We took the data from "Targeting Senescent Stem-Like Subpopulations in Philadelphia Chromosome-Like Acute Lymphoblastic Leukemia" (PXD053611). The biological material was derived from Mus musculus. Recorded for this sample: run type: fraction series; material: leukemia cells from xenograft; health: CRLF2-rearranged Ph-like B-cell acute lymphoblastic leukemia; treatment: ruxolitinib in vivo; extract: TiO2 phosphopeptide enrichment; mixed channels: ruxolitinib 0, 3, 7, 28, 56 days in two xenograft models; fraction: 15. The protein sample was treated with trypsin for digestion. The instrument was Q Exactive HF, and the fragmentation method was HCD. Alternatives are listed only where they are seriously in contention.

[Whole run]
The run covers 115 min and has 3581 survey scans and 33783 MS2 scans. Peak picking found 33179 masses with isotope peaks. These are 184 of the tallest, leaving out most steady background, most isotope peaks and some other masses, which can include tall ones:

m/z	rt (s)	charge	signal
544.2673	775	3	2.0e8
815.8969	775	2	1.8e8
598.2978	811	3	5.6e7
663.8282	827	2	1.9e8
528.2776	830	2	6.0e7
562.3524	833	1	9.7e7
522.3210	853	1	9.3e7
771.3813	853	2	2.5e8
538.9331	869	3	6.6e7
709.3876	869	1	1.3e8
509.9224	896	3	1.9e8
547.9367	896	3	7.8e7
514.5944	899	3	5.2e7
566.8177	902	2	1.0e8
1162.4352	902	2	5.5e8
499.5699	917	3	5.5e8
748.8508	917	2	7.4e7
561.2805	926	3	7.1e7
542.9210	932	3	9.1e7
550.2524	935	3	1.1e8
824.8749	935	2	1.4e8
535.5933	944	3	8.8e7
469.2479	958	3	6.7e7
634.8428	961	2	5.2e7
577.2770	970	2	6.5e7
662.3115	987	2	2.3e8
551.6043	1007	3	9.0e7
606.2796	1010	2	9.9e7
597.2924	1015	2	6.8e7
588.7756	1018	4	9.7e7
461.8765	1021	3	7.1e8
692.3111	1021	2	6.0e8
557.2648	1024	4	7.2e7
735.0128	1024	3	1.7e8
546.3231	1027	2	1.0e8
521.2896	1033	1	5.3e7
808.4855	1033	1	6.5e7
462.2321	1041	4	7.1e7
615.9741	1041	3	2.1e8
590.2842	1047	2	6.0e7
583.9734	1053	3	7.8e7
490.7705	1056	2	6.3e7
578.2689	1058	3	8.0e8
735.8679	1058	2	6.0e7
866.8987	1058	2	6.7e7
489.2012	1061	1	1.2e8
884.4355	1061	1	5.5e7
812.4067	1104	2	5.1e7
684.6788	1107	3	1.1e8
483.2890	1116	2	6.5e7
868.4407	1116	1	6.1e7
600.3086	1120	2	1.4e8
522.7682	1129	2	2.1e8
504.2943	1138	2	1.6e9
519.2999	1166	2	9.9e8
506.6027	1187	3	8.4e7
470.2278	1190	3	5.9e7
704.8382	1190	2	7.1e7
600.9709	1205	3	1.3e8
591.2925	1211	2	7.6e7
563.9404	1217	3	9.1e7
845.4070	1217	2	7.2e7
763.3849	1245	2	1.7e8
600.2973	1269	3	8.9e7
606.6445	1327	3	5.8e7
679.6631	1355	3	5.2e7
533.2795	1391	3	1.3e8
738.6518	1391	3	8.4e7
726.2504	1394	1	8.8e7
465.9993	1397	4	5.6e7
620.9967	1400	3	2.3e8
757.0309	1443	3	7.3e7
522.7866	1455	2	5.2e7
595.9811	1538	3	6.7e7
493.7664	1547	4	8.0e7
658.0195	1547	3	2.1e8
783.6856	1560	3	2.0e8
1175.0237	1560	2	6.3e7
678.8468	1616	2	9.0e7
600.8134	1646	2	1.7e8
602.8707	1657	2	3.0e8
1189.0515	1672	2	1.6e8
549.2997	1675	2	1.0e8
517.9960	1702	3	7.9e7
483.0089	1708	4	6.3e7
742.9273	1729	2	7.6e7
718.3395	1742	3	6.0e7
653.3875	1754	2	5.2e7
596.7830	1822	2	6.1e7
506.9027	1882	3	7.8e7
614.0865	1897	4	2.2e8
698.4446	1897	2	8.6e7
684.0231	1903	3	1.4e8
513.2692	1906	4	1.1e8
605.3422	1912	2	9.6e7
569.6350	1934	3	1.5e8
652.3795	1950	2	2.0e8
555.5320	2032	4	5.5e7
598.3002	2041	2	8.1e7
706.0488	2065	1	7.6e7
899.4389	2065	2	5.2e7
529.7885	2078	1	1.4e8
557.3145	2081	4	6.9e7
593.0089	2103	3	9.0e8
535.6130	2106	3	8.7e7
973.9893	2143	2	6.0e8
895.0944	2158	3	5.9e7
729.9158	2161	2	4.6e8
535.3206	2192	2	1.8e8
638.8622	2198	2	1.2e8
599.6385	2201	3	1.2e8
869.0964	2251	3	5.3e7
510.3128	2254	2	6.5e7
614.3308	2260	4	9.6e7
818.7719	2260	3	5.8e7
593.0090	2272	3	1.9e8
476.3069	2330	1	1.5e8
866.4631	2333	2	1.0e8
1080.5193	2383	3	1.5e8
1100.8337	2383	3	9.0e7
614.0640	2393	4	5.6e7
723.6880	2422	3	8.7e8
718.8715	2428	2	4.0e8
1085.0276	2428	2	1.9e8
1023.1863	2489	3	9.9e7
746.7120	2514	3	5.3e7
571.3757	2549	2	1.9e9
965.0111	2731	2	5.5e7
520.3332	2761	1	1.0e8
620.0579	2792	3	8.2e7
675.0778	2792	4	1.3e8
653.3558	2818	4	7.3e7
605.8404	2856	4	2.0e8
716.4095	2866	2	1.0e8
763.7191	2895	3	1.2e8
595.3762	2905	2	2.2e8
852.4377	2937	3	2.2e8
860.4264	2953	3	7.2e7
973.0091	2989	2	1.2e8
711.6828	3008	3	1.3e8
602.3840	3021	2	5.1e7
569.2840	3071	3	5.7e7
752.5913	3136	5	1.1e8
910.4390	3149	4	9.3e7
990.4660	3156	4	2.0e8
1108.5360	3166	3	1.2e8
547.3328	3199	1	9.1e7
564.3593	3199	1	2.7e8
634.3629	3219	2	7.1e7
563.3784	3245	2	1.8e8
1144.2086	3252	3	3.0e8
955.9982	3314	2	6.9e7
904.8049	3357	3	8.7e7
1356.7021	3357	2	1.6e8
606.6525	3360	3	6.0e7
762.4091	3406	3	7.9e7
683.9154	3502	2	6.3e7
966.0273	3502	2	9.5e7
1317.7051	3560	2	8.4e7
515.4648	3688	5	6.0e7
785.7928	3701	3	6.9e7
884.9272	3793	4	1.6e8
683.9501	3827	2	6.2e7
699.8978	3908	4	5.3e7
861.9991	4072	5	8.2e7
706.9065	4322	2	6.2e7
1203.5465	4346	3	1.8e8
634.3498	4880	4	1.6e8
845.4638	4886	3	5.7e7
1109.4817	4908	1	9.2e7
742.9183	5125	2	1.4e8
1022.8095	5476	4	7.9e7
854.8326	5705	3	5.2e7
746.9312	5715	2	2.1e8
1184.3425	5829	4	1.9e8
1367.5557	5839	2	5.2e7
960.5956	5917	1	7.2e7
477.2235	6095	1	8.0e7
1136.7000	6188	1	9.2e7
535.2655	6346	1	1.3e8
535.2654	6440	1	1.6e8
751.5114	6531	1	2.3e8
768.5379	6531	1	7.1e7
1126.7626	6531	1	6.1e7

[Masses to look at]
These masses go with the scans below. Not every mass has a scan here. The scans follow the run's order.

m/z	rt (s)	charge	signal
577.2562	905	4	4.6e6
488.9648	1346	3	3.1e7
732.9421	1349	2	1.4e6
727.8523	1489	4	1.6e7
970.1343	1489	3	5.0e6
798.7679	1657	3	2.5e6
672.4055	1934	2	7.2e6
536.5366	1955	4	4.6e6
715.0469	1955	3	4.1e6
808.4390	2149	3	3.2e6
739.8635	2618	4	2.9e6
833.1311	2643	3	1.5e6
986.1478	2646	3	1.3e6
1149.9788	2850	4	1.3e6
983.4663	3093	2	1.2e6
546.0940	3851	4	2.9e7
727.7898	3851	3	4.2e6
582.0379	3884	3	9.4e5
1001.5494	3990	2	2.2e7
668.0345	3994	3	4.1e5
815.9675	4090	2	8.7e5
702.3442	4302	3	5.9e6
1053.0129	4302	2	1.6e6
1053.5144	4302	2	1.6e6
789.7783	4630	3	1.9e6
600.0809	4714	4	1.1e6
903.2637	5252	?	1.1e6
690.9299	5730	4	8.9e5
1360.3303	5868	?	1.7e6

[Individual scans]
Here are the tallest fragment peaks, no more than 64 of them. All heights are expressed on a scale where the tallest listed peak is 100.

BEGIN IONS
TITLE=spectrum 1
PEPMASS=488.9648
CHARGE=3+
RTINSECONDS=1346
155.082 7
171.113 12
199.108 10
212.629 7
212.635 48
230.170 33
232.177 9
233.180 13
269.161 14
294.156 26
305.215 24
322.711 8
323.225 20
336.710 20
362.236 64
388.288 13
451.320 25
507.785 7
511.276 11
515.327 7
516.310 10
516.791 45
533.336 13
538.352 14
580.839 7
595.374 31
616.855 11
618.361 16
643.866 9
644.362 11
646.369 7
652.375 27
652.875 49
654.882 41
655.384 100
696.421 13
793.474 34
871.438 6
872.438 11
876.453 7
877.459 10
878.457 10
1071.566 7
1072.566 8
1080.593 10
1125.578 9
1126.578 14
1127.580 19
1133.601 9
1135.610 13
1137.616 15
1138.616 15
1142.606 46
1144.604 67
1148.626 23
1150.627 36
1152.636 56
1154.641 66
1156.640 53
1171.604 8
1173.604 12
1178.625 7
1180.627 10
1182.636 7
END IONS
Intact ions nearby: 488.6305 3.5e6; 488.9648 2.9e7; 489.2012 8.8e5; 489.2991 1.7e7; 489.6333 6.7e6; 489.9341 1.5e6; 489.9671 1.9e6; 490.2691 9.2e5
Ion assignments: 655.384 is b4-NH3, 362.236 is b1, 793.474 is y5, 595.374 is y3, 451.320 is y1, 305.215 is whole tag, 336.710 is b4^2+, 538.352 is y2, 696.421 is y4, 516.310 is b3, 507.785 is b8^2+
Best candidate: (+304.21)-GPGRPTGSK(+304.21) - 0.99

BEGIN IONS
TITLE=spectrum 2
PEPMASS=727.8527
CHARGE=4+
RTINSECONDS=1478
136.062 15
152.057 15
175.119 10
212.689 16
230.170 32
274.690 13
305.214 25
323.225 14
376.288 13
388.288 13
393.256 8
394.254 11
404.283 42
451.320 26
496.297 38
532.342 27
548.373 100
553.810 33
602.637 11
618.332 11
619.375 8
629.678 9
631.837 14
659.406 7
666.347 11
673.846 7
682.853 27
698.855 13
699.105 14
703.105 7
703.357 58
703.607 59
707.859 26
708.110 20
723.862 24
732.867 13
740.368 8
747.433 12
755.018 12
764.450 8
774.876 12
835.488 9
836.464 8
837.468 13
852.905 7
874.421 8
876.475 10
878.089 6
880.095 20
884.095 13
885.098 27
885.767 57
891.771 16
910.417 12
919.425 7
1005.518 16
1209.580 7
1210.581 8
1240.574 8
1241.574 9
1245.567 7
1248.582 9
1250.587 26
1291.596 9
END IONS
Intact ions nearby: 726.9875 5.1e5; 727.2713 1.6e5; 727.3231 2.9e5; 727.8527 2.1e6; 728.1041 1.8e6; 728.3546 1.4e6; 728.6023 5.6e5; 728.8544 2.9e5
Ion assignments: 548.373 is y2, 703.607 is prec-H3PO4^4+ isotope, 703.357 is prec-H3PO4^4+, 404.283 is b1, 496.297 is y6^2+, 553.810 is y7^2+, 532.342 is b2, 682.853 is y9^2+, 451.320 is y1, 305.214 is whole tag, 723.862 is b10-H3PO4^2+, 1005.518 is b6, 631.837 is b8^2+, 274.690 is y2^2+, 376.288 is a1, 910.417 is b13-H3PO4^2+, 747.433 is b4, 774.876 is y11-H3PO4^2+, 666.347 is b9-H3PO4^2+, 618.332 is y8^2+, 876.475 is b5, 835.488 is y5, 619.375 is b3, 740.368 is y10^2+, 764.450 is y4, 673.846 is y9-H2O^2+, 659.406 is y3-H2O, 852.905 is b12-H3PO4^2+
Best candidate: (+304.21)-VQSQEETRS(+79.97)DEEDRASEPK(+304.21) - 0.98

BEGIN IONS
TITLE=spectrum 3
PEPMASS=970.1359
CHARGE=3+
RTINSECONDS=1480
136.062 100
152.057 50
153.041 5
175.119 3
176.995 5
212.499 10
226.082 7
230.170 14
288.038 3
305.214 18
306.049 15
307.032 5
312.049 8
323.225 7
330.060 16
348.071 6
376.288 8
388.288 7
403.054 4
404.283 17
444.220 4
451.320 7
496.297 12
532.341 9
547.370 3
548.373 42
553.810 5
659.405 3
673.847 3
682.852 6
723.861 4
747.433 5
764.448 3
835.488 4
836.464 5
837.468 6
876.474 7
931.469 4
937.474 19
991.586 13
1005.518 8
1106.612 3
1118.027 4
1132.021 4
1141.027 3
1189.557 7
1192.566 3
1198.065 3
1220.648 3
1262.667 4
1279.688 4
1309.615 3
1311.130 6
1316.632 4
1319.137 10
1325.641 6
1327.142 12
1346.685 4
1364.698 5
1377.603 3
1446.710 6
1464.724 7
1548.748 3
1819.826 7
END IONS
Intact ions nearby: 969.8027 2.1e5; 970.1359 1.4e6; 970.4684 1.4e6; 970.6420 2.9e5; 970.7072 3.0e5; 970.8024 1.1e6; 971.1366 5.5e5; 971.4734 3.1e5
Same neutral mass as scan 2, at another charge and at about the same time. Recurring here: that scan's b6, y1, y2, y4, y5, y6^2+, y7^2+ and y9^2+.
Ion assignments: 548.373 is y2, 937.474 is prec-H3PO4^3+, 305.214 is whole tag, 404.283 is b1, 991.586 is y6, 496.297 is y6^2+, 532.341 is b2, 1005.518 is b6, 376.288 is a1, 876.474 is b5, 451.320 is y1, 1819.826 is b13-H3PO4, 682.852 is y9^2+, 1446.710 is b10-H3PO4, 747.433 is b4, 553.810 is y7^2+, 1364.698 is y9, 1346.685 is y9-H2O, 1132.021 is b17-H3PO4^2+, 444.220 is int. RASE, 1262.667 is b8, 835.488 is y5, 723.861 is b10-H3PO4^2+, 764.448 is y4, 659.405 is y3-H2O, 1106.612 is y7, 1548.748 is y11-H3PO4, 673.847 is y9-H2O^2+
Best candidate: (+304.21)-VQSQEETRS(+79.97)DEEDRASEPK(+304.21) - 0.90; or (+304.21)-VQSQEET(+79.97)RSDEEDRASEPK(+304.21) - 0.10

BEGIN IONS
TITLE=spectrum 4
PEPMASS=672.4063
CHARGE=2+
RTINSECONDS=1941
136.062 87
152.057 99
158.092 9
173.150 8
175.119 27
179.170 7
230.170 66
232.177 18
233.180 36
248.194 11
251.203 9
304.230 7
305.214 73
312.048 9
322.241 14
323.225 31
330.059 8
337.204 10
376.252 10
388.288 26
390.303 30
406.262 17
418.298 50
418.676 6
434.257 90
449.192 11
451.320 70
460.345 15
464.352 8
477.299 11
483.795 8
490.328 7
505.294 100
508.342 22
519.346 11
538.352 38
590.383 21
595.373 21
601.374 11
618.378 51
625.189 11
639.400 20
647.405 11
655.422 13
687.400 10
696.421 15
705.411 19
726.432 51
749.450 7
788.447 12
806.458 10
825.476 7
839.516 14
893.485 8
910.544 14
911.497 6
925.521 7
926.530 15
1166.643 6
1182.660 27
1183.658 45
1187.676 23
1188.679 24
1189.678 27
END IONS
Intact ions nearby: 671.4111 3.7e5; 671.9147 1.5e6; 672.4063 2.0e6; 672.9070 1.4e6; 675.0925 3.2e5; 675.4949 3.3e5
Ion assignments: 305.214 is whole tag, 451.320 is y1, 418.298 is b1, 390.303 is a1, 508.342 is y2, 590.383 is b3, 519.346 is b2, 687.400 is b4-NH3, 490.328 is y2-H2O
Best candidate: (+304.21)-LTANMGK(+304.21) as its M+1 isotope - 0.30; or (+304.21)-DVVSTSK(+304.21) - 0.05; or other - 0.65

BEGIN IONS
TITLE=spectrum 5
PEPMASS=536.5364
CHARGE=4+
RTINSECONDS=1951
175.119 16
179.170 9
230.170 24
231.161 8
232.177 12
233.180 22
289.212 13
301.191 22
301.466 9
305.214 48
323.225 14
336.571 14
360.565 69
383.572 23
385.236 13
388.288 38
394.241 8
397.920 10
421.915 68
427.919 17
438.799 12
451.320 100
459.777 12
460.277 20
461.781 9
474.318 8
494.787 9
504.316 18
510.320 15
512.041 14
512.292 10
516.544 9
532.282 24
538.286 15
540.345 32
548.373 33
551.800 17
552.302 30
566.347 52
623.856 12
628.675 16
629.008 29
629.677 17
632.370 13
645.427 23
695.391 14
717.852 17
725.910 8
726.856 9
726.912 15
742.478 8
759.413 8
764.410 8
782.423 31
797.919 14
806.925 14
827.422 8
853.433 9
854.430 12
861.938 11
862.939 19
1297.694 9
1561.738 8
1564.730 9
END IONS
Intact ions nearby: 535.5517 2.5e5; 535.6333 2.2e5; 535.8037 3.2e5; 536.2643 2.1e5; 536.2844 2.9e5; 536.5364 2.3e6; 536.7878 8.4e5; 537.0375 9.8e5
Ion assignments: 451.320 is y1, 360.565 is b4^3+, 566.347 is y2, 305.214 is whole tag, 540.345 is b4^2+, 782.423 is y4, 532.282 is prec-NH3^4+, 797.919 is b9-H3PO4^2+, 512.041 is prec-H3PO4^4+, 695.391 is y3, 632.370 is b6-H3PO4^2+, 438.799 is b2-NH3^2+, 512.292 is prec-H3PO4^4+ isotope, 231.161 is b1^2+, 474.318 is b3-NH3^2+, 764.410 is y4-H2O
Best candidate: (+304.21)-RK(+304.21)ADS(+79.97)DSEDK(+304.21) - 0.98

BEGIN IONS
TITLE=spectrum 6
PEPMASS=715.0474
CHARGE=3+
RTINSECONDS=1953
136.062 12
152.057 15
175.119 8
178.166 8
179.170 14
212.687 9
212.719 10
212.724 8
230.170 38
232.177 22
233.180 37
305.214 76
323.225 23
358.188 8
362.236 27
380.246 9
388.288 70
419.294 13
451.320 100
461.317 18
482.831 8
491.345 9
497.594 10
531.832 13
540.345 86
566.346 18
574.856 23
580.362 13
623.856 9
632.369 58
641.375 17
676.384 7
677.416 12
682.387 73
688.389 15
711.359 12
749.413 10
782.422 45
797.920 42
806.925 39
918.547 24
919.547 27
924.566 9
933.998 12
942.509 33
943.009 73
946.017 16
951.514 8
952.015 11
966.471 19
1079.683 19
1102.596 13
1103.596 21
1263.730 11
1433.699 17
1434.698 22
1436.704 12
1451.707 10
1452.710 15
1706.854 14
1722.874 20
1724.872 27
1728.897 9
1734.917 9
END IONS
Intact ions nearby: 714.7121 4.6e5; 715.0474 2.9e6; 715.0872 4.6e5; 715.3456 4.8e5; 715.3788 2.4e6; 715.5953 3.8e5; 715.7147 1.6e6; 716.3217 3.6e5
The same neutral mass as scan 5, at another charge and at about the same time. The peaks in common include that scan's b4^2+, y1, y2 and y4.
Ion assignments: 451.320 is y1, 540.345 is b4^2+, 305.214 is whole tag, 682.387 is prec-H3PO4^3+, 632.369 is b6-H3PO4^2+, 782.422 is y4, 797.920 is b9-H3PO4^2+, 574.856 is b5-H3PO4^2+, 966.471 is y6-H3PO4, 1079.683 is b4, 566.346 is y2, 461.317 is b1, 531.832 is b4-NH3^2+, 1263.730 is b6-H3PO4, 482.831 is b3^2+
Best candidate: (+304.21)-RK(+304.21)ADS(+79.97)DSEDK(+304.21) - 0.99

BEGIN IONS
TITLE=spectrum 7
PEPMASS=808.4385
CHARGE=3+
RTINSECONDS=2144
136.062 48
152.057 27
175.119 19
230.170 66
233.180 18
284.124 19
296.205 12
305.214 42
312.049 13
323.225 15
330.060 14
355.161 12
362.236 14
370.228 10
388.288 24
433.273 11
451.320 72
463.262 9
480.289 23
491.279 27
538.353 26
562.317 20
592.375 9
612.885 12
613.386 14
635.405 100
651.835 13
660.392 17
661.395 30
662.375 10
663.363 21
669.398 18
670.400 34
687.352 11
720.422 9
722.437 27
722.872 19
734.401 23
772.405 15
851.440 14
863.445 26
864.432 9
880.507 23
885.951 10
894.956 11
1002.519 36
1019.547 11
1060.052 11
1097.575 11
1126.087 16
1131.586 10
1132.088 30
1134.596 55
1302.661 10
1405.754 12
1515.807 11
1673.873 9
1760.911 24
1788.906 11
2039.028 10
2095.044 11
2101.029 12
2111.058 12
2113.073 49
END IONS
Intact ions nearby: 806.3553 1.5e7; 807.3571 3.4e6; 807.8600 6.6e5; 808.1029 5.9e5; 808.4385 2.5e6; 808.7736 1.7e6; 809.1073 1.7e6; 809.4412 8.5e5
Ion assignments: 635.405 is y3, 451.320 is y1, 305.214 is whole tag, 1002.519 is b7-NH3, 491.279 is b2, 722.437 is y4, 538.353 is y2, 863.445 is b6, 1760.911 is a16, 734.401 is b5, 880.507 is y6, 663.363 is b4, 562.317 is b3, 722.872 is b12^2+, 284.124 is int. PGE, 772.405 is b13^2+, 362.236 is b1, 851.440 is b15^2+, 651.835 is b10^2+, 355.161 is int. PGEA, 1019.547 is b7, 687.352 is b11^2+, 1788.906 is b16, 894.956 is b16^2+, 885.951 is b16-H2O^2+, 1302.661 is b10
Best candidate: (+304.21)-GEATAERPGEAAVASSPSK(+304.21) - 0.99

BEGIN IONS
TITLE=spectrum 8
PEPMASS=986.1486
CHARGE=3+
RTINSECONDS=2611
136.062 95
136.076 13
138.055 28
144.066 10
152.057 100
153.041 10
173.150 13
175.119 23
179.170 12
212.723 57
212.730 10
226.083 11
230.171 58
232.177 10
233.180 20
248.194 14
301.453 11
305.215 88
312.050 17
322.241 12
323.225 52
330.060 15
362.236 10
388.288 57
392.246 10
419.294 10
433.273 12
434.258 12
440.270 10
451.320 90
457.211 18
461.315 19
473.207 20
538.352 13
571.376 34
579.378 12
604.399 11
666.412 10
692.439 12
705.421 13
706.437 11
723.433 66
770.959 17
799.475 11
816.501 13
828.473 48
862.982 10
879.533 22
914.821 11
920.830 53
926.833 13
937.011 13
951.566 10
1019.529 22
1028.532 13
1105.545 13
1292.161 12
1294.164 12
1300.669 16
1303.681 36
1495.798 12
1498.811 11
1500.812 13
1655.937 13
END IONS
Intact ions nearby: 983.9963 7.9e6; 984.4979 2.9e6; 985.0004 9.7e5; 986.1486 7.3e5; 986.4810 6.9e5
Ion assignments: 451.320 is y1, 305.215 is whole tag, 723.433 is y4, 828.473 is b8^2+, 461.315 is b1, 770.959 is b7^2+, 816.501 is b4, 136.076 is immonium Y, 1655.937 is b8, 705.421 is y4-H2O, 579.378 is y2, 799.475 is b4-NH3, 706.437 is b6^2+, 666.412 is y3, 862.982 is b9-H3PO4^2+
Best candidate: (+304.21)-RQINYK(+304.21)EDS(+79.97)ES(+79.97)DGSQK(+304.21) - 0.95

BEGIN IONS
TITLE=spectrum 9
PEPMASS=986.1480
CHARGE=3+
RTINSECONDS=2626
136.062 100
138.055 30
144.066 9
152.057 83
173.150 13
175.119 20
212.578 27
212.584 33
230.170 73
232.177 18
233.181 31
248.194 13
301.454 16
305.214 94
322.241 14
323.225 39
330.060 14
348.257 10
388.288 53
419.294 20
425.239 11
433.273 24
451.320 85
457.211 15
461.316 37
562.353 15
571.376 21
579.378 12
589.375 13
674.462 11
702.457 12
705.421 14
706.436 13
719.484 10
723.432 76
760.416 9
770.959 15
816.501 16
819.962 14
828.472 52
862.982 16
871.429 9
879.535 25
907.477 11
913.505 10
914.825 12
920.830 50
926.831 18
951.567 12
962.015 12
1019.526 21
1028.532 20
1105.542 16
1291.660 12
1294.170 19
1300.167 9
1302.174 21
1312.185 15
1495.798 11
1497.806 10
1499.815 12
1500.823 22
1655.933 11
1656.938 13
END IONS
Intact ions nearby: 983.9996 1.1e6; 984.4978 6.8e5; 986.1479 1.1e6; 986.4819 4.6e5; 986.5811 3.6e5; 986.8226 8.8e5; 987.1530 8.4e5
The same precursor as scan 8 and at about the same time. Shared peaks include scan 8's b4, b6^2+, b7^2+, b8, b8^2+, y1, y2 and y4.
Ion assignments: 305.214 is whole tag, 451.320 is y1, 723.432 is y4, 828.472 is b8^2+, 461.316 is b1, 816.501 is b4, 862.982 is b9-H3PO4^2+, 770.959 is b7^2+, 562.353 is y2-NH3, 819.962 is b8-NH3^2+, 705.421 is y4-H2O, 706.436 is b6^2+, 1656.938 is b8 isotope, 589.375 is b2, 702.457 is b3, 579.378 is y2, 1655.933 is b8, 907.477 is y6-H3PO4, 674.462 is a3
Best candidate: (+304.21)-RQINYK(+304.21)EDS(+79.97)ES(+79.97)DGSQK(+304.21) - 0.65; or (+304.21)-RQINYK(+304.21)EDS(+79.97)ESDGS(+79.97)QK(+304.21) - 0.30

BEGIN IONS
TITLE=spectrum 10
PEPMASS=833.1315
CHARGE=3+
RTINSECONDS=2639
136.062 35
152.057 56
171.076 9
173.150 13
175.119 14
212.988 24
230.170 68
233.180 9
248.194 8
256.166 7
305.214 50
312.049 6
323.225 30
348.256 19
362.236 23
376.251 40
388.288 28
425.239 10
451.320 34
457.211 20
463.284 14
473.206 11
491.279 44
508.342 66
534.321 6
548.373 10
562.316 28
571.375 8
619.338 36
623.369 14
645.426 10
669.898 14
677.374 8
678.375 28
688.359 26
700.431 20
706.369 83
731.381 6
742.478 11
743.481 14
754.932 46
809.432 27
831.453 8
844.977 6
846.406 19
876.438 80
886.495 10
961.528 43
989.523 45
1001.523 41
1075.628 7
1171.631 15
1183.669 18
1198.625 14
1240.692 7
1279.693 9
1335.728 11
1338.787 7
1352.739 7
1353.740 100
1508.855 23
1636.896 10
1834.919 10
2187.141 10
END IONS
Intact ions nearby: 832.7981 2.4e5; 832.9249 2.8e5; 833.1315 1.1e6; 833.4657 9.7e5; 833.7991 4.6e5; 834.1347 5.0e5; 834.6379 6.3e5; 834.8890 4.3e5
Ion assignments: 706.369 is b5, 876.438 is b7, 508.342 is y2, 305.214 is whole tag, 754.932 is y9^2+, 989.523 is b8, 491.279 is b2, 961.528 is a8, 619.338 is b4, 451.320 is y1, 562.316 is b3, 678.375 is a5, 809.432 is y5, 688.359 is b5-H2O, 1508.855 is y9, 362.236 is b1, 700.431 is int. P(+15.99)GPK(+304.21), 669.898 is y7^2+, 463.284 is a2, 623.369 is y3, 886.495 is int. P(+15.99)GPK(+304.21)GE, 171.076 is int. P(+15.99)G, 831.453 is int. PK(+304.21)GED, 1338.787 is y7, 534.321 is a3, 844.977 is b12^2+
Best candidate: (+304.21)-GEAGSP(+15.99)GIP(+15.99)GPK(+304.21)GEDGK(+304.21) - 0.75; or other - 0.25

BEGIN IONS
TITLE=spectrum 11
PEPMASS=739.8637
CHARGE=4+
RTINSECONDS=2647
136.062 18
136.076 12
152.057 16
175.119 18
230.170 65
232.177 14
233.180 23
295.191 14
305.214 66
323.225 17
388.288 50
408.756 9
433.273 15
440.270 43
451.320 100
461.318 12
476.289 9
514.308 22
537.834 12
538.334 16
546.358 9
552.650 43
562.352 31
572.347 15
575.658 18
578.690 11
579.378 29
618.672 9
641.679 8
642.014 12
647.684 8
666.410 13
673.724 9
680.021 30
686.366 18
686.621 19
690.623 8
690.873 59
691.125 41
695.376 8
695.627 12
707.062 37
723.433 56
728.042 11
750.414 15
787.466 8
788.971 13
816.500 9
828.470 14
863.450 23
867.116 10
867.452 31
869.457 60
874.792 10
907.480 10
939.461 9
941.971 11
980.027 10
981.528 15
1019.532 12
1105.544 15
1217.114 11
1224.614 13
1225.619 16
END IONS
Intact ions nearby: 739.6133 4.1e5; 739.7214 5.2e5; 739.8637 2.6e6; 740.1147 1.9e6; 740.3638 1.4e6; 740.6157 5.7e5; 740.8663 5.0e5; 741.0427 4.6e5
Same neutral mass as scan 8, at another charge. Shared peaks include scan 8's b1, b4, b8^2+, y1, y2, y3 and y4.
Ion assignments: 451.320 is y1, 305.214 is whole tag, 723.433 is y4, 552.650 is b8^3+, 562.352 is y2-NH3, 579.378 is y2, 514.308 is b7^3+, 572.347 is b2-NH3, 828.470 is b8^2+, 295.191 is b2^2+, 666.410 is y3, 136.076 is immonium Y, 461.318 is b1, 907.480 is y6-H3PO4, 408.756 is b4^2+, 816.500 is b4
Best candidate: (+304.21)-RQINYK(+304.21)EDS(+79.97)ES(+79.97)DGSQK(+304.21) - 0.90; or (+304.21)-RQINY(+79.97)K(+304.21)EDSES(+79.97)DGSQK(+304.21) - 0.05

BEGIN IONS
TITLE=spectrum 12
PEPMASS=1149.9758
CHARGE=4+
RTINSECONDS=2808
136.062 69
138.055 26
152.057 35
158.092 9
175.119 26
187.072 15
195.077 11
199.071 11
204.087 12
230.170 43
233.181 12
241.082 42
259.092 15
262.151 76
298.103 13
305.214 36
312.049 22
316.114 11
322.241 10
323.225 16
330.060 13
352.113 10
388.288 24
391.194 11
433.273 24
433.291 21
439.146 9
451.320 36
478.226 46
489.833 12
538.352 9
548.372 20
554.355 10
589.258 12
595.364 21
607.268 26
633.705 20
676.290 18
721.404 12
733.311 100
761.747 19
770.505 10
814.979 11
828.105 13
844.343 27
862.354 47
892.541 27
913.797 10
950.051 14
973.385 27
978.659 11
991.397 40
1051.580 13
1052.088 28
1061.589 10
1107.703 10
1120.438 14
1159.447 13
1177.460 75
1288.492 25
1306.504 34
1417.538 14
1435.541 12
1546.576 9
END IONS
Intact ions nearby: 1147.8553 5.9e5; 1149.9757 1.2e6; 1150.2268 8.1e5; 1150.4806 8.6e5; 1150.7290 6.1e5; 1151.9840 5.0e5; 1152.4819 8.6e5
Ion assignments: 733.311 is y7-H3PO4, 262.151 is y2, 1177.460 is y11-H3PO4, 862.354 is y8-H3PO4, 478.226 is y4, 241.082 is int. EE-H2O, 991.397 is y9-H3PO4, 305.214 is whole tag, 1306.504 is y12-H3PO4, 892.541 is b7^2+, 175.119 is y1, 607.268 is y5, 433.273 is b1, 433.291 is b2^2+, 595.364 is b7^3+, 633.705 is b8^3+, 676.290 is y6-H3PO4, 187.072 is int. EG, 259.092 is int. EE, 1120.438 is y10-H3PO4, 950.051 is b8^2+, 298.103 is int. EGE-H2O, 589.258 is y5-H2O, 1435.541 is y13-H3PO4, 489.833 is b3^2+, 316.114 is int. EGE, 978.659 is b3, 391.194 is y3, 770.505 is b5^2+, 554.355 is b4^2+, 1107.703 is b4, 158.092 is y1-NH3
Best candidate: (+304.21)-QK(+304.21)IEK(+304.21)EDDS(+79.97)EGEES(+79.97)EEEEEGEEEGS(+79.97)ESESR - 0.80; or other - 0.20

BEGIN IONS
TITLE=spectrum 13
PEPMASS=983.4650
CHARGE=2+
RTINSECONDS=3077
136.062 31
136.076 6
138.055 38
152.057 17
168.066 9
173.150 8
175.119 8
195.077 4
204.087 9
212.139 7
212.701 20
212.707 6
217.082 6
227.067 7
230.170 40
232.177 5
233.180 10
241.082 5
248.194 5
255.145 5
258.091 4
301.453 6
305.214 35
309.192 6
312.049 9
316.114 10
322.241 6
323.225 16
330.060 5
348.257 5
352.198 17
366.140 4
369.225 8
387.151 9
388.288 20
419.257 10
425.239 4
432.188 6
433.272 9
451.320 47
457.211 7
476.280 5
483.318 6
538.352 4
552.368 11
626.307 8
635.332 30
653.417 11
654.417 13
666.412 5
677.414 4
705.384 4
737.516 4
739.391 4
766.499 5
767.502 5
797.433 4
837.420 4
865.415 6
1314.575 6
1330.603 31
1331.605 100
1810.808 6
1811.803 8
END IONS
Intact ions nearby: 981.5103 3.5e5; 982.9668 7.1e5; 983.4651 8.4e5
Ion assignments: 1331.605 is y11 isotope, 305.214 is whole tag, 1330.603 is y11, 635.332 is b3, 352.198 is y3-NH3, 419.257 is b1, 626.307 is y5, 175.119 is y1, 369.225 is y3, 136.076 is immonium Y, 255.145 is y2-NH3, 739.391 is y6
Best candidate: (+304.21)-NTDPGYNC(+57.02)LPC(+57.02)PPR as its M+1 isotope - 0.45; or (+304.21)-NTDPGYN(+0.98)C(+57.02)LPC(+57.02)PPR - 0.25; or other - 0.30

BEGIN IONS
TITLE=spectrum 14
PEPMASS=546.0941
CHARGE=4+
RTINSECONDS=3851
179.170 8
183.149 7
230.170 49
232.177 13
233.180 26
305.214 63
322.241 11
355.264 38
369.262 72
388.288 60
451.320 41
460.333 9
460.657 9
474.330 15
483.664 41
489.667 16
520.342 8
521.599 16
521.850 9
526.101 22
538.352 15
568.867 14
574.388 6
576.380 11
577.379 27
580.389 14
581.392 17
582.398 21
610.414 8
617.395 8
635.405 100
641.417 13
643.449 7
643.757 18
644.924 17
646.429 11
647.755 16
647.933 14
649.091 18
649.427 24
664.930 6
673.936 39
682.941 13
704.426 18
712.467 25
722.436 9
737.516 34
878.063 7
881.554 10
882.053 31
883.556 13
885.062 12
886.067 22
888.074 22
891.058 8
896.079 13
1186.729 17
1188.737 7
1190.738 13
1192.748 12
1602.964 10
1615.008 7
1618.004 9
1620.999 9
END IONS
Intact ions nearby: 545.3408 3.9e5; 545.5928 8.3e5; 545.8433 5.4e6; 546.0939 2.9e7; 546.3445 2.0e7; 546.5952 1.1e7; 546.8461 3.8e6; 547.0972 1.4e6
Ion assignments: 635.405 is y3, 369.262 is b1^2+, 305.214 is whole tag, 451.320 is y1, 673.936 is y7-H3PO4^2+, 737.516 is b1, 704.426 is y4-H3PO4, 521.599 is prec-H3PO4^4+, 474.330 is b3^2+, 538.352 is y2, 568.867 is y5-H3PO4^2+, 521.850 is prec-H3PO4^4+ isotope, 460.657 is b4^3+, 617.395 is y3-H2O, 520.342 is y2-H2O, 643.449 is int. PIK(+304.21)
Best candidate: (+304.21)-K(+304.21)PIK(+304.21)S(+79.97)PSK(+304.21) - 0.99

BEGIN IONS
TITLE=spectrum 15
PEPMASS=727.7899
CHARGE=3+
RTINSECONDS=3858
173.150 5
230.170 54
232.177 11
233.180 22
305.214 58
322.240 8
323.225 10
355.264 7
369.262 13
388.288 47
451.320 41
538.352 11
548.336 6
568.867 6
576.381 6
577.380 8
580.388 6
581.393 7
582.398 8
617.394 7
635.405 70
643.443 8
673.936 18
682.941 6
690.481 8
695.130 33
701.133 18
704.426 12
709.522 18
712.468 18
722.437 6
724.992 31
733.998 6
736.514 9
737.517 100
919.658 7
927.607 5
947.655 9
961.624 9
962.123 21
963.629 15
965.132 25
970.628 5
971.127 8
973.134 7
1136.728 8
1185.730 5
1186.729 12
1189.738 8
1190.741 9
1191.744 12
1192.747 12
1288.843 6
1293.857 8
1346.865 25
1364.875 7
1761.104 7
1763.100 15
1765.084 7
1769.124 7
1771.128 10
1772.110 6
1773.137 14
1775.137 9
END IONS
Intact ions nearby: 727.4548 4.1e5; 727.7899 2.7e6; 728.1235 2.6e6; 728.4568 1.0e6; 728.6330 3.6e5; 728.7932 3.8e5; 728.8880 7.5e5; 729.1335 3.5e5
Same neutral mass as scan 14, in a different charge state and at about the same time. The peaks in common include scan 14's b1, b1^2+, y1, y2 and y3.
Ion assignments: 737.517 is b1, 635.405 is y3, 305.214 is whole tag, 451.320 is y1, 695.130 is prec-H3PO4^3+, 724.992 is b5-H3PO4^2+, 1346.865 is y7-H3PO4, 673.936 is y7-H3PO4^2+, 709.522 is a1, 369.262 is b1^2+, 704.426 is y4-H3PO4, 538.352 is y2, 947.655 is b3, 690.481 is b4^2+, 643.443 is int. PIK(+304.21), 1136.728 is y5-H3PO4, 919.658 is a3, 617.394 is y3-H2O, 568.867 is y5-H3PO4^2+
Best candidate: (+304.21)-K(+304.21)PIK(+304.21)S(+79.97)PSK(+304.21) - 0.99

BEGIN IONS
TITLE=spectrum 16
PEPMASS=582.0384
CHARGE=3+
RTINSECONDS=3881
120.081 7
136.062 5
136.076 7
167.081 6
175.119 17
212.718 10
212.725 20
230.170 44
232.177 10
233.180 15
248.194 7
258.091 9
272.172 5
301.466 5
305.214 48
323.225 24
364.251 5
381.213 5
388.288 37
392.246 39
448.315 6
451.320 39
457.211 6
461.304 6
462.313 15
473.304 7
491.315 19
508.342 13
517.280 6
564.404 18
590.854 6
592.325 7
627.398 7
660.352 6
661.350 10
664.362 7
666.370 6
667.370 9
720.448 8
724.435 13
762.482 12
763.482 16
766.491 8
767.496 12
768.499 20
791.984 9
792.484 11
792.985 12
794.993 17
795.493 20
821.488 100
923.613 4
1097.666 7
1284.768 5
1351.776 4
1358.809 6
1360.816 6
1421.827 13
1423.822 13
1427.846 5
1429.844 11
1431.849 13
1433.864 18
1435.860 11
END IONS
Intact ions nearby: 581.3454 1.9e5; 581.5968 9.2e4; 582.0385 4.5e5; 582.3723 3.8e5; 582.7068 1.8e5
Ion assignments: 821.488 is y4, 305.214 is whole tag, 451.320 is y1, 392.246 is b1, 491.315 is b2, 564.404 is y2, 462.313 is b3^2+, 724.435 is y3, 473.304 is b2-H2O, 627.398 is y5^2+, 590.854 is b5^2+, 364.251 is a1, 923.613 is b3
Best candidate: (+304.21)-SVK(+304.21)PC(+57.02)LK(+304.21) - 0.99

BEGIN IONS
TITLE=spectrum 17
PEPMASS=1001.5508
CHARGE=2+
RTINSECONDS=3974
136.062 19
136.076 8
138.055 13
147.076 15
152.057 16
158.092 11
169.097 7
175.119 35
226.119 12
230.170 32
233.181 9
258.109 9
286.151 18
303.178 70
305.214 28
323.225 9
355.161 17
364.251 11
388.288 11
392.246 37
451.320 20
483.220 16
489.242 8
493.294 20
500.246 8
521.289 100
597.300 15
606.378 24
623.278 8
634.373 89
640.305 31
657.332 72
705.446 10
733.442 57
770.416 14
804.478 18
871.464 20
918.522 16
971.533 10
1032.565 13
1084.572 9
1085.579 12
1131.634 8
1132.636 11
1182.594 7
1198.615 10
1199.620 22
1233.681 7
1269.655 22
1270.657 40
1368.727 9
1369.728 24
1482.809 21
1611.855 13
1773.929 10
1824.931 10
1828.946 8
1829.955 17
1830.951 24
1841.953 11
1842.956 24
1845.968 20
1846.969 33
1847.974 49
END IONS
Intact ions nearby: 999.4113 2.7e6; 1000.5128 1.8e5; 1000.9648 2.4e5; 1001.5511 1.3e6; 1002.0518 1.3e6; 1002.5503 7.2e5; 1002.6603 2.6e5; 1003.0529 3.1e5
Ion assignments: 521.289 is b2, 634.373 is b3, 657.332 is y6, 303.178 is y2, 733.442 is b4, 392.246 is b1, 175.119 is y1, 640.305 is y6-NH3, 305.214 is whole tag, 606.378 is a3, 1269.655 is y12, 493.294 is a2, 871.464 is y8, 286.151 is y2-NH3, 804.478 is b5, 355.161 is int. PAGE, 918.522 is b6, 483.220 is int. PAGEQ, 770.416 is y7, 1032.565 is b7, 226.119 is int. PAG, 1085.579 is y10 isotope, 158.092 is y1-NH3, 364.251 is a1, 1132.636 is b8 isotope, 705.446 is a4, 1198.615 is y11, 1084.572 is y10, 258.109 is int. EQ, 1368.727 is y13, 489.242 is y4, 1131.634 is b8, 169.097 is int. PA
Best candidate: (+304.21)-SELVANNVTLPAGEQR - 0.99

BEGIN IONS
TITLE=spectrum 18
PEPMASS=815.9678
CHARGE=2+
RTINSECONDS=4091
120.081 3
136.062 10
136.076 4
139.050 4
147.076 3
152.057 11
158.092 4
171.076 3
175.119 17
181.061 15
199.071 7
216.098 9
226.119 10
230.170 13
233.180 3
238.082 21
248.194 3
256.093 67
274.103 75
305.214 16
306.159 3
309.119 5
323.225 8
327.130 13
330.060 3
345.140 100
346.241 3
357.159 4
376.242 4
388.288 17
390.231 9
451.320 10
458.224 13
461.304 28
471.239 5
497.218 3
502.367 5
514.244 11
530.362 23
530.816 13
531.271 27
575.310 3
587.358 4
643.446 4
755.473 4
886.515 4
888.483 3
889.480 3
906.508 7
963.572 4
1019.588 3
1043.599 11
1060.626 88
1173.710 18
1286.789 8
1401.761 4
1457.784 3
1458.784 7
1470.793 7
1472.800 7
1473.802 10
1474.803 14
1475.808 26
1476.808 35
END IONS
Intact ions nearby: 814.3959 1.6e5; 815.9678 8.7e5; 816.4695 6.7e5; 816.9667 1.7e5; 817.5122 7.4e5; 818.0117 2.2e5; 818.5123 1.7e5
Ion assignments: 345.140 is b4, 1060.626 is y6, 274.103 is b3, 256.093 is b3-H2O, 531.271 is y4, 530.362 is int. PK(+304.21), 1173.710 is y7, 175.119 is y1, 305.214 is whole tag, 530.816 is y6^2+, 327.130 is b4-H2O, 458.224 is b5, 514.244 is y4-NH3, 1043.599 is y6-NH3, 226.119 is int. PQ, 216.098 is int. SGA, 1286.789 is y8, 199.071 is b2-H2O, 502.367 is int. PK(+304.21)-CO, 643.446 is int. LPK(+304.21), 587.358 is y7^2+, 357.159 is int. PQM, 158.092 is y1-NH3, 963.572 is y5, 755.473 is int. PK(+304.21)PQ, 886.515 is int. PK(+304.21)PQM, 306.159 is y2
Best candidate: (+42.01)-SSGALLPK(+304.21)PQMR - 0.99

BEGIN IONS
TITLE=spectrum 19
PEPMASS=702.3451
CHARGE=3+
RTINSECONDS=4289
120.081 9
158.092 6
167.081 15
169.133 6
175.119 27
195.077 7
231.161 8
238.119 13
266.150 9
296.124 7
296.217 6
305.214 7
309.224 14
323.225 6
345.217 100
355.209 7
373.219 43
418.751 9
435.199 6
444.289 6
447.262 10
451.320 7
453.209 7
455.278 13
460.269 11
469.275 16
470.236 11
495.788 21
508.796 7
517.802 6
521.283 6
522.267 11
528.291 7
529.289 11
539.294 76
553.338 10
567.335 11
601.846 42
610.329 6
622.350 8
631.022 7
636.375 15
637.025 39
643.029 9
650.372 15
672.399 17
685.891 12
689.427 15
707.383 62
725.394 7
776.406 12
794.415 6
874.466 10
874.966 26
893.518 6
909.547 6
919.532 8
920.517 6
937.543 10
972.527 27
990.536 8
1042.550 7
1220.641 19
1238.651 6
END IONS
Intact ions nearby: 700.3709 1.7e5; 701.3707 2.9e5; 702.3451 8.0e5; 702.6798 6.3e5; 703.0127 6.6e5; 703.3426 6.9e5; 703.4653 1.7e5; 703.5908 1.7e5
Ion assignments: 345.217 is b3^2+, 539.294 is y5-H3PO4, 707.383 is y7-H3PO4, 373.219 is y3, 601.846 is b8-H3PO4^2+, 175.119 is y1, 672.399 is b3-NH3, 469.275 is b5^2+, 650.372 is b9-H3PO4^2+, 689.427 is b3, 685.891 is b10-H3PO4^2+, 460.269 is b5-H2O^2+, 567.335 is b7^2+, 937.543 is b5, 120.081 is immonium F, 266.150 is int. PAP, 418.751 is b4^2+, 231.161 is b1^2+, 919.532 is b5-H2O, 305.214 is whole tag, 355.209 is y3-H2O, 508.796 is b6-H2O^2+, 517.802 is b6^2+, 610.329 is y6-H3PO4, 909.547 is a5, 920.517 is b5-NH3, 158.092 is y1-NH3
Best candidate: (+304.21)-RIDFTPVS(+79.97)PAPS(+79.97)PTR - 0.98

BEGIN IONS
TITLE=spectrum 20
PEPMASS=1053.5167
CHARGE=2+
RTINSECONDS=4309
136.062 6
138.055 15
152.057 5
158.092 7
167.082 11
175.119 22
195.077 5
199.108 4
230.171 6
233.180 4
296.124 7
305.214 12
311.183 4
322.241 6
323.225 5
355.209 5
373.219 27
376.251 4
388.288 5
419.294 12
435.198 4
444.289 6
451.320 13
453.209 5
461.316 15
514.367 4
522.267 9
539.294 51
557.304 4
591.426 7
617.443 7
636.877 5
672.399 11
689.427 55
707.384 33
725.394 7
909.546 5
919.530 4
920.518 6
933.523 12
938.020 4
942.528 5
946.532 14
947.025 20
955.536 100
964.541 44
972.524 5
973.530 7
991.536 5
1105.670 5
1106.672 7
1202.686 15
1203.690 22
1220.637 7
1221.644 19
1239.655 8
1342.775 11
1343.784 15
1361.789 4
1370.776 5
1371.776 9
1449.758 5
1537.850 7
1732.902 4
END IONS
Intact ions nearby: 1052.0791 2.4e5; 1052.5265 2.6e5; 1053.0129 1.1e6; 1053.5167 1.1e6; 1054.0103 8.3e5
Ion assignments: 689.427 is b3, 539.294 is y5-H3PO4, 707.384 is y7-H3PO4, 373.219 is y3, 1203.690 is b8-H3PO4 isotope, 175.119 is y1, 461.316 is b1, 1202.686 is b8-H3PO4, 305.214 is whole tag, 672.399 is b3-NH3, 1371.776 is b10-H3PO4 isotope, 158.092 is y1-NH3, 920.518 is b5-NH3, 1370.776 is b10-H3PO4, 355.209 is y3-H2O, 919.530 is b5-H2O
Best candidate: (+304.21)-RIDFTPVS(+79.97)PAPS(+79.97)PTR as its M+1 isotope - 0.80; or (+304.21)-RIDFT(+79.97)PVSPAPS(+79.97)PTR as its M+1 isotope - 0.05

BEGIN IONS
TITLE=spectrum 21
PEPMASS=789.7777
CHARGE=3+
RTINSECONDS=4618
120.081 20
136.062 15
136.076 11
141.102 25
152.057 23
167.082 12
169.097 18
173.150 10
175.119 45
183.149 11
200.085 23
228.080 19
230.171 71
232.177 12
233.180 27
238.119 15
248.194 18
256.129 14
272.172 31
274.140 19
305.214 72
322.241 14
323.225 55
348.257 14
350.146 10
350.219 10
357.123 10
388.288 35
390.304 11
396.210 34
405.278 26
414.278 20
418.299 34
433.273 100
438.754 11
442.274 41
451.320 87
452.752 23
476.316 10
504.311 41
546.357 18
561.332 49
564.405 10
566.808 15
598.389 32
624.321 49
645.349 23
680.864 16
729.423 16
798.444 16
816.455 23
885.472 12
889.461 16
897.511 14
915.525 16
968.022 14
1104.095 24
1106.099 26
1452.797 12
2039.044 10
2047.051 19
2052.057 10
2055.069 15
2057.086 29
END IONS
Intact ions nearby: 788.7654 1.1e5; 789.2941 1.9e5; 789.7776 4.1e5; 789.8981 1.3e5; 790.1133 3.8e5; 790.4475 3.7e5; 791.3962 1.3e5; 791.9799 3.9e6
Ion assignments: 433.273 is b1, 451.320 is y1, 305.214 is whole tag, 561.332 is b3, 504.311 is b2, 598.389 is y2, 405.278 is a1, 816.455 is b6, 120.081 is immonium F, 729.423 is b5, 915.525 is b7, 798.444 is b6-H2O, 238.119 is int. PAS-H2O, 897.511 is b7-H2O, 256.129 is int. PAS, 968.022 is y15^2+, 885.472 is b14^2+, 1452.797 is y9, 476.316 is a2
Best candidate: (+304.21)-QAGPASVPLRTEEEFK(+304.21) - 0.99

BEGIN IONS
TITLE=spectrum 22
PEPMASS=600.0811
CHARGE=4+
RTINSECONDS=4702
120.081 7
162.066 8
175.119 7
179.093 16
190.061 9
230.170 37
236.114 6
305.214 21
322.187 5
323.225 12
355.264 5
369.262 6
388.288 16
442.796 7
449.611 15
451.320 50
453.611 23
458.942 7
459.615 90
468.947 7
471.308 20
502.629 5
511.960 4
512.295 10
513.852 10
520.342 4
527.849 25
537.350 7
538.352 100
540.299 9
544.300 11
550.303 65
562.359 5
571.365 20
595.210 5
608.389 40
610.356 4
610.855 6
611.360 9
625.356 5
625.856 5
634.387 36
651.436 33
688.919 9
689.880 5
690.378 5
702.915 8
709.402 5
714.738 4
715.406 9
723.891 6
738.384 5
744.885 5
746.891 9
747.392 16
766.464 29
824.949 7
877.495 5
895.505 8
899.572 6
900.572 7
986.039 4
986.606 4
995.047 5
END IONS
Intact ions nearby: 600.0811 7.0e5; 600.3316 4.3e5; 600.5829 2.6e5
Ion assignments: 538.352 is y2, 451.320 is y1, 634.387 is b7-H3PO4^2+, 651.436 is y3, 766.464 is y4, 527.849 is b4^2+, 305.214 is whole tag, 471.308 is b3^2+, 571.365 is b5^2+, 895.505 is y5, 702.915 is b8-H3PO4^2+, 442.796 is b2^2+, 120.081 is immonium F, 824.949 is b10-H3PO4^2+, 369.262 is b1^2+, 562.359 is b5-H2O^2+, 877.495 is y5-H2O, 520.342 is y2-H2O
Best candidate: (+304.21)-K(+304.21)FGISGS(+79.97)HEDLSK(+304.21) - 0.75; or (+304.21)-K(+304.21)FGIS(+79.97)GSHEDLSK(+304.21) - 0.25

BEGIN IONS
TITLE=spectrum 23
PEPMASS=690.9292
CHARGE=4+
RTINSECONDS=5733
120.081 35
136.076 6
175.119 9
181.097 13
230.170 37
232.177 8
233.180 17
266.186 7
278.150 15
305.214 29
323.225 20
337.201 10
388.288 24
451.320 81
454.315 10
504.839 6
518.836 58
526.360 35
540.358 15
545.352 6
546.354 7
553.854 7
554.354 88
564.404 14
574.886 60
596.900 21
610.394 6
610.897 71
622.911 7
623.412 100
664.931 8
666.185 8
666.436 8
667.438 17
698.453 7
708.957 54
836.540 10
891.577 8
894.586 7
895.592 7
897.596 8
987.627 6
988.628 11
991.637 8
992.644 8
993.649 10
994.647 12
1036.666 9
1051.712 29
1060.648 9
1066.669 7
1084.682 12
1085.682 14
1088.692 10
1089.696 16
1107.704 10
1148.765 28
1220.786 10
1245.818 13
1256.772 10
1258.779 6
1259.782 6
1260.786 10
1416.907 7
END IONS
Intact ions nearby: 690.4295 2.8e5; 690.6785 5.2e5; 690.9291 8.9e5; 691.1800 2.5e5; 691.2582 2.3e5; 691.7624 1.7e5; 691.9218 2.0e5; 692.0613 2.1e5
Ion assignments: 623.412 is y6^2+, 554.354 is b5^2+, 451.320 is y1, 610.897 is b6^2+, 574.886 is y5^2+, 518.836 is b4^2+, 708.957 is b8-H3PO4^2+, 526.360 is y4^2+, 305.214 is whole tag, 1051.712 is y4, 1148.765 is y5, 667.438 is b7^2+, 1089.696 is b5-H2O, 1245.818 is y6, 1220.786 is b6, 1107.704 is b5, 454.315 is b3^2+, 1036.666 is b4, 666.436 is prec-H3PO4^4+ isotope, 664.931 is y7-H3PO4^2+, 666.185 is prec-H3PO4^4+, 1416.907 is b8-H3PO4, 698.453 is int. PPAK(+304.21), 545.352 is b5-H2O^2+
Best candidate: (+304.21)-GK(+304.21)LEAIIT(+79.97)PPPAK(+304.21)K(+304.21) as its M+1 isotope - 0.99

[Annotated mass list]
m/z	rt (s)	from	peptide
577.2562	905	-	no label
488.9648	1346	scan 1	(+304.21)-GPGRPTGSK(+304.21)
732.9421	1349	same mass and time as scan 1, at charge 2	(+304.21)-GPGRPTGSK(+304.21)
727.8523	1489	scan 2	(+304.21)-VQSQEETRS(+79.97)DEEDRASEPK(+304.21)
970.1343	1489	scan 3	(+304.21)-VQSQEETRS(+79.97)DEEDRASEPK(+304.21) (site uncertain)
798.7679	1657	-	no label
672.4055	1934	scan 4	(+304.21)-LTANMGK(+304.21) as its M+1 isotope (only a guess)
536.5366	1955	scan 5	(+304.21)-RK(+304.21)ADS(+79.97)DSEDK(+304.21)
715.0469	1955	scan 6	(+304.21)-RK(+304.21)ADS(+79.97)DSEDK(+304.21)
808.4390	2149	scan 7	(+304.21)-GEATAERPGEAAVASSPSK(+304.21)
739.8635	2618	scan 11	(+304.21)-RQINYK(+304.21)EDS(+79.97)ES(+79.97)DGSQK(+304.21) (site uncertain)
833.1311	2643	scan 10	(+304.21)-GEAGSP(+15.99)GIP(+15.99)GPK(+304.21)GEDGK(+304.21) (uncertain)
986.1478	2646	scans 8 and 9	(+304.21)-RQINYK(+304.21)EDS(+79.97)ES(+79.97)DGSQK(+304.21)
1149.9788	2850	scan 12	(+304.21)-QK(+304.21)IEK(+304.21)EDDS(+79.97)EGEES(+79.97)EEEEEGEEEGS(+79.97)ESESR (uncertain)
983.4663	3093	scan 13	(+304.21)-NTDPGYNC(+57.02)LPC(+57.02)PPR as its M+1 isotope (only a guess)
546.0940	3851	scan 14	(+304.21)-K(+304.21)PIK(+304.21)S(+79.97)PSK(+304.21)
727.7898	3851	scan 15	(+304.21)-K(+304.21)PIK(+304.21)S(+79.97)PSK(+304.21)
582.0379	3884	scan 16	(+304.21)-SVK(+304.21)PC(+57.02)LK(+304.21)
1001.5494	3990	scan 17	(+304.21)-SELVANNVTLPAGEQR
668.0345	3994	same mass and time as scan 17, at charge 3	(+304.21)-SELVANNVTLPAGEQR
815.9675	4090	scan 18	(+42.01)-SSGALLPK(+304.21)PQMR
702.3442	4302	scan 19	(+304.21)-RIDFTPVS(+79.97)PAPS(+79.97)PTR
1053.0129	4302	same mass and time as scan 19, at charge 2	(+304.21)-RIDFTPVS(+79.97)PAPS(+79.97)PTR
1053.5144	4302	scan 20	(+304.21)-RIDFTPVS(+79.97)PAPS(+79.97)PTR as its M+1 isotope (site uncertain)
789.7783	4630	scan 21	(+304.21)-QAGPASVPLRTEEEFK(+304.21)
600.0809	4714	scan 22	(+304.21)-K(+304.21)FGISGS(+79.97)HEDLSK(+304.21) (site uncertain)
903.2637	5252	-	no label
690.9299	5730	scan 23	(+304.21)-GK(+304.21)LEAIIT(+79.97)PPPAK(+304.21)K(+304.21) as its M+1 isotope
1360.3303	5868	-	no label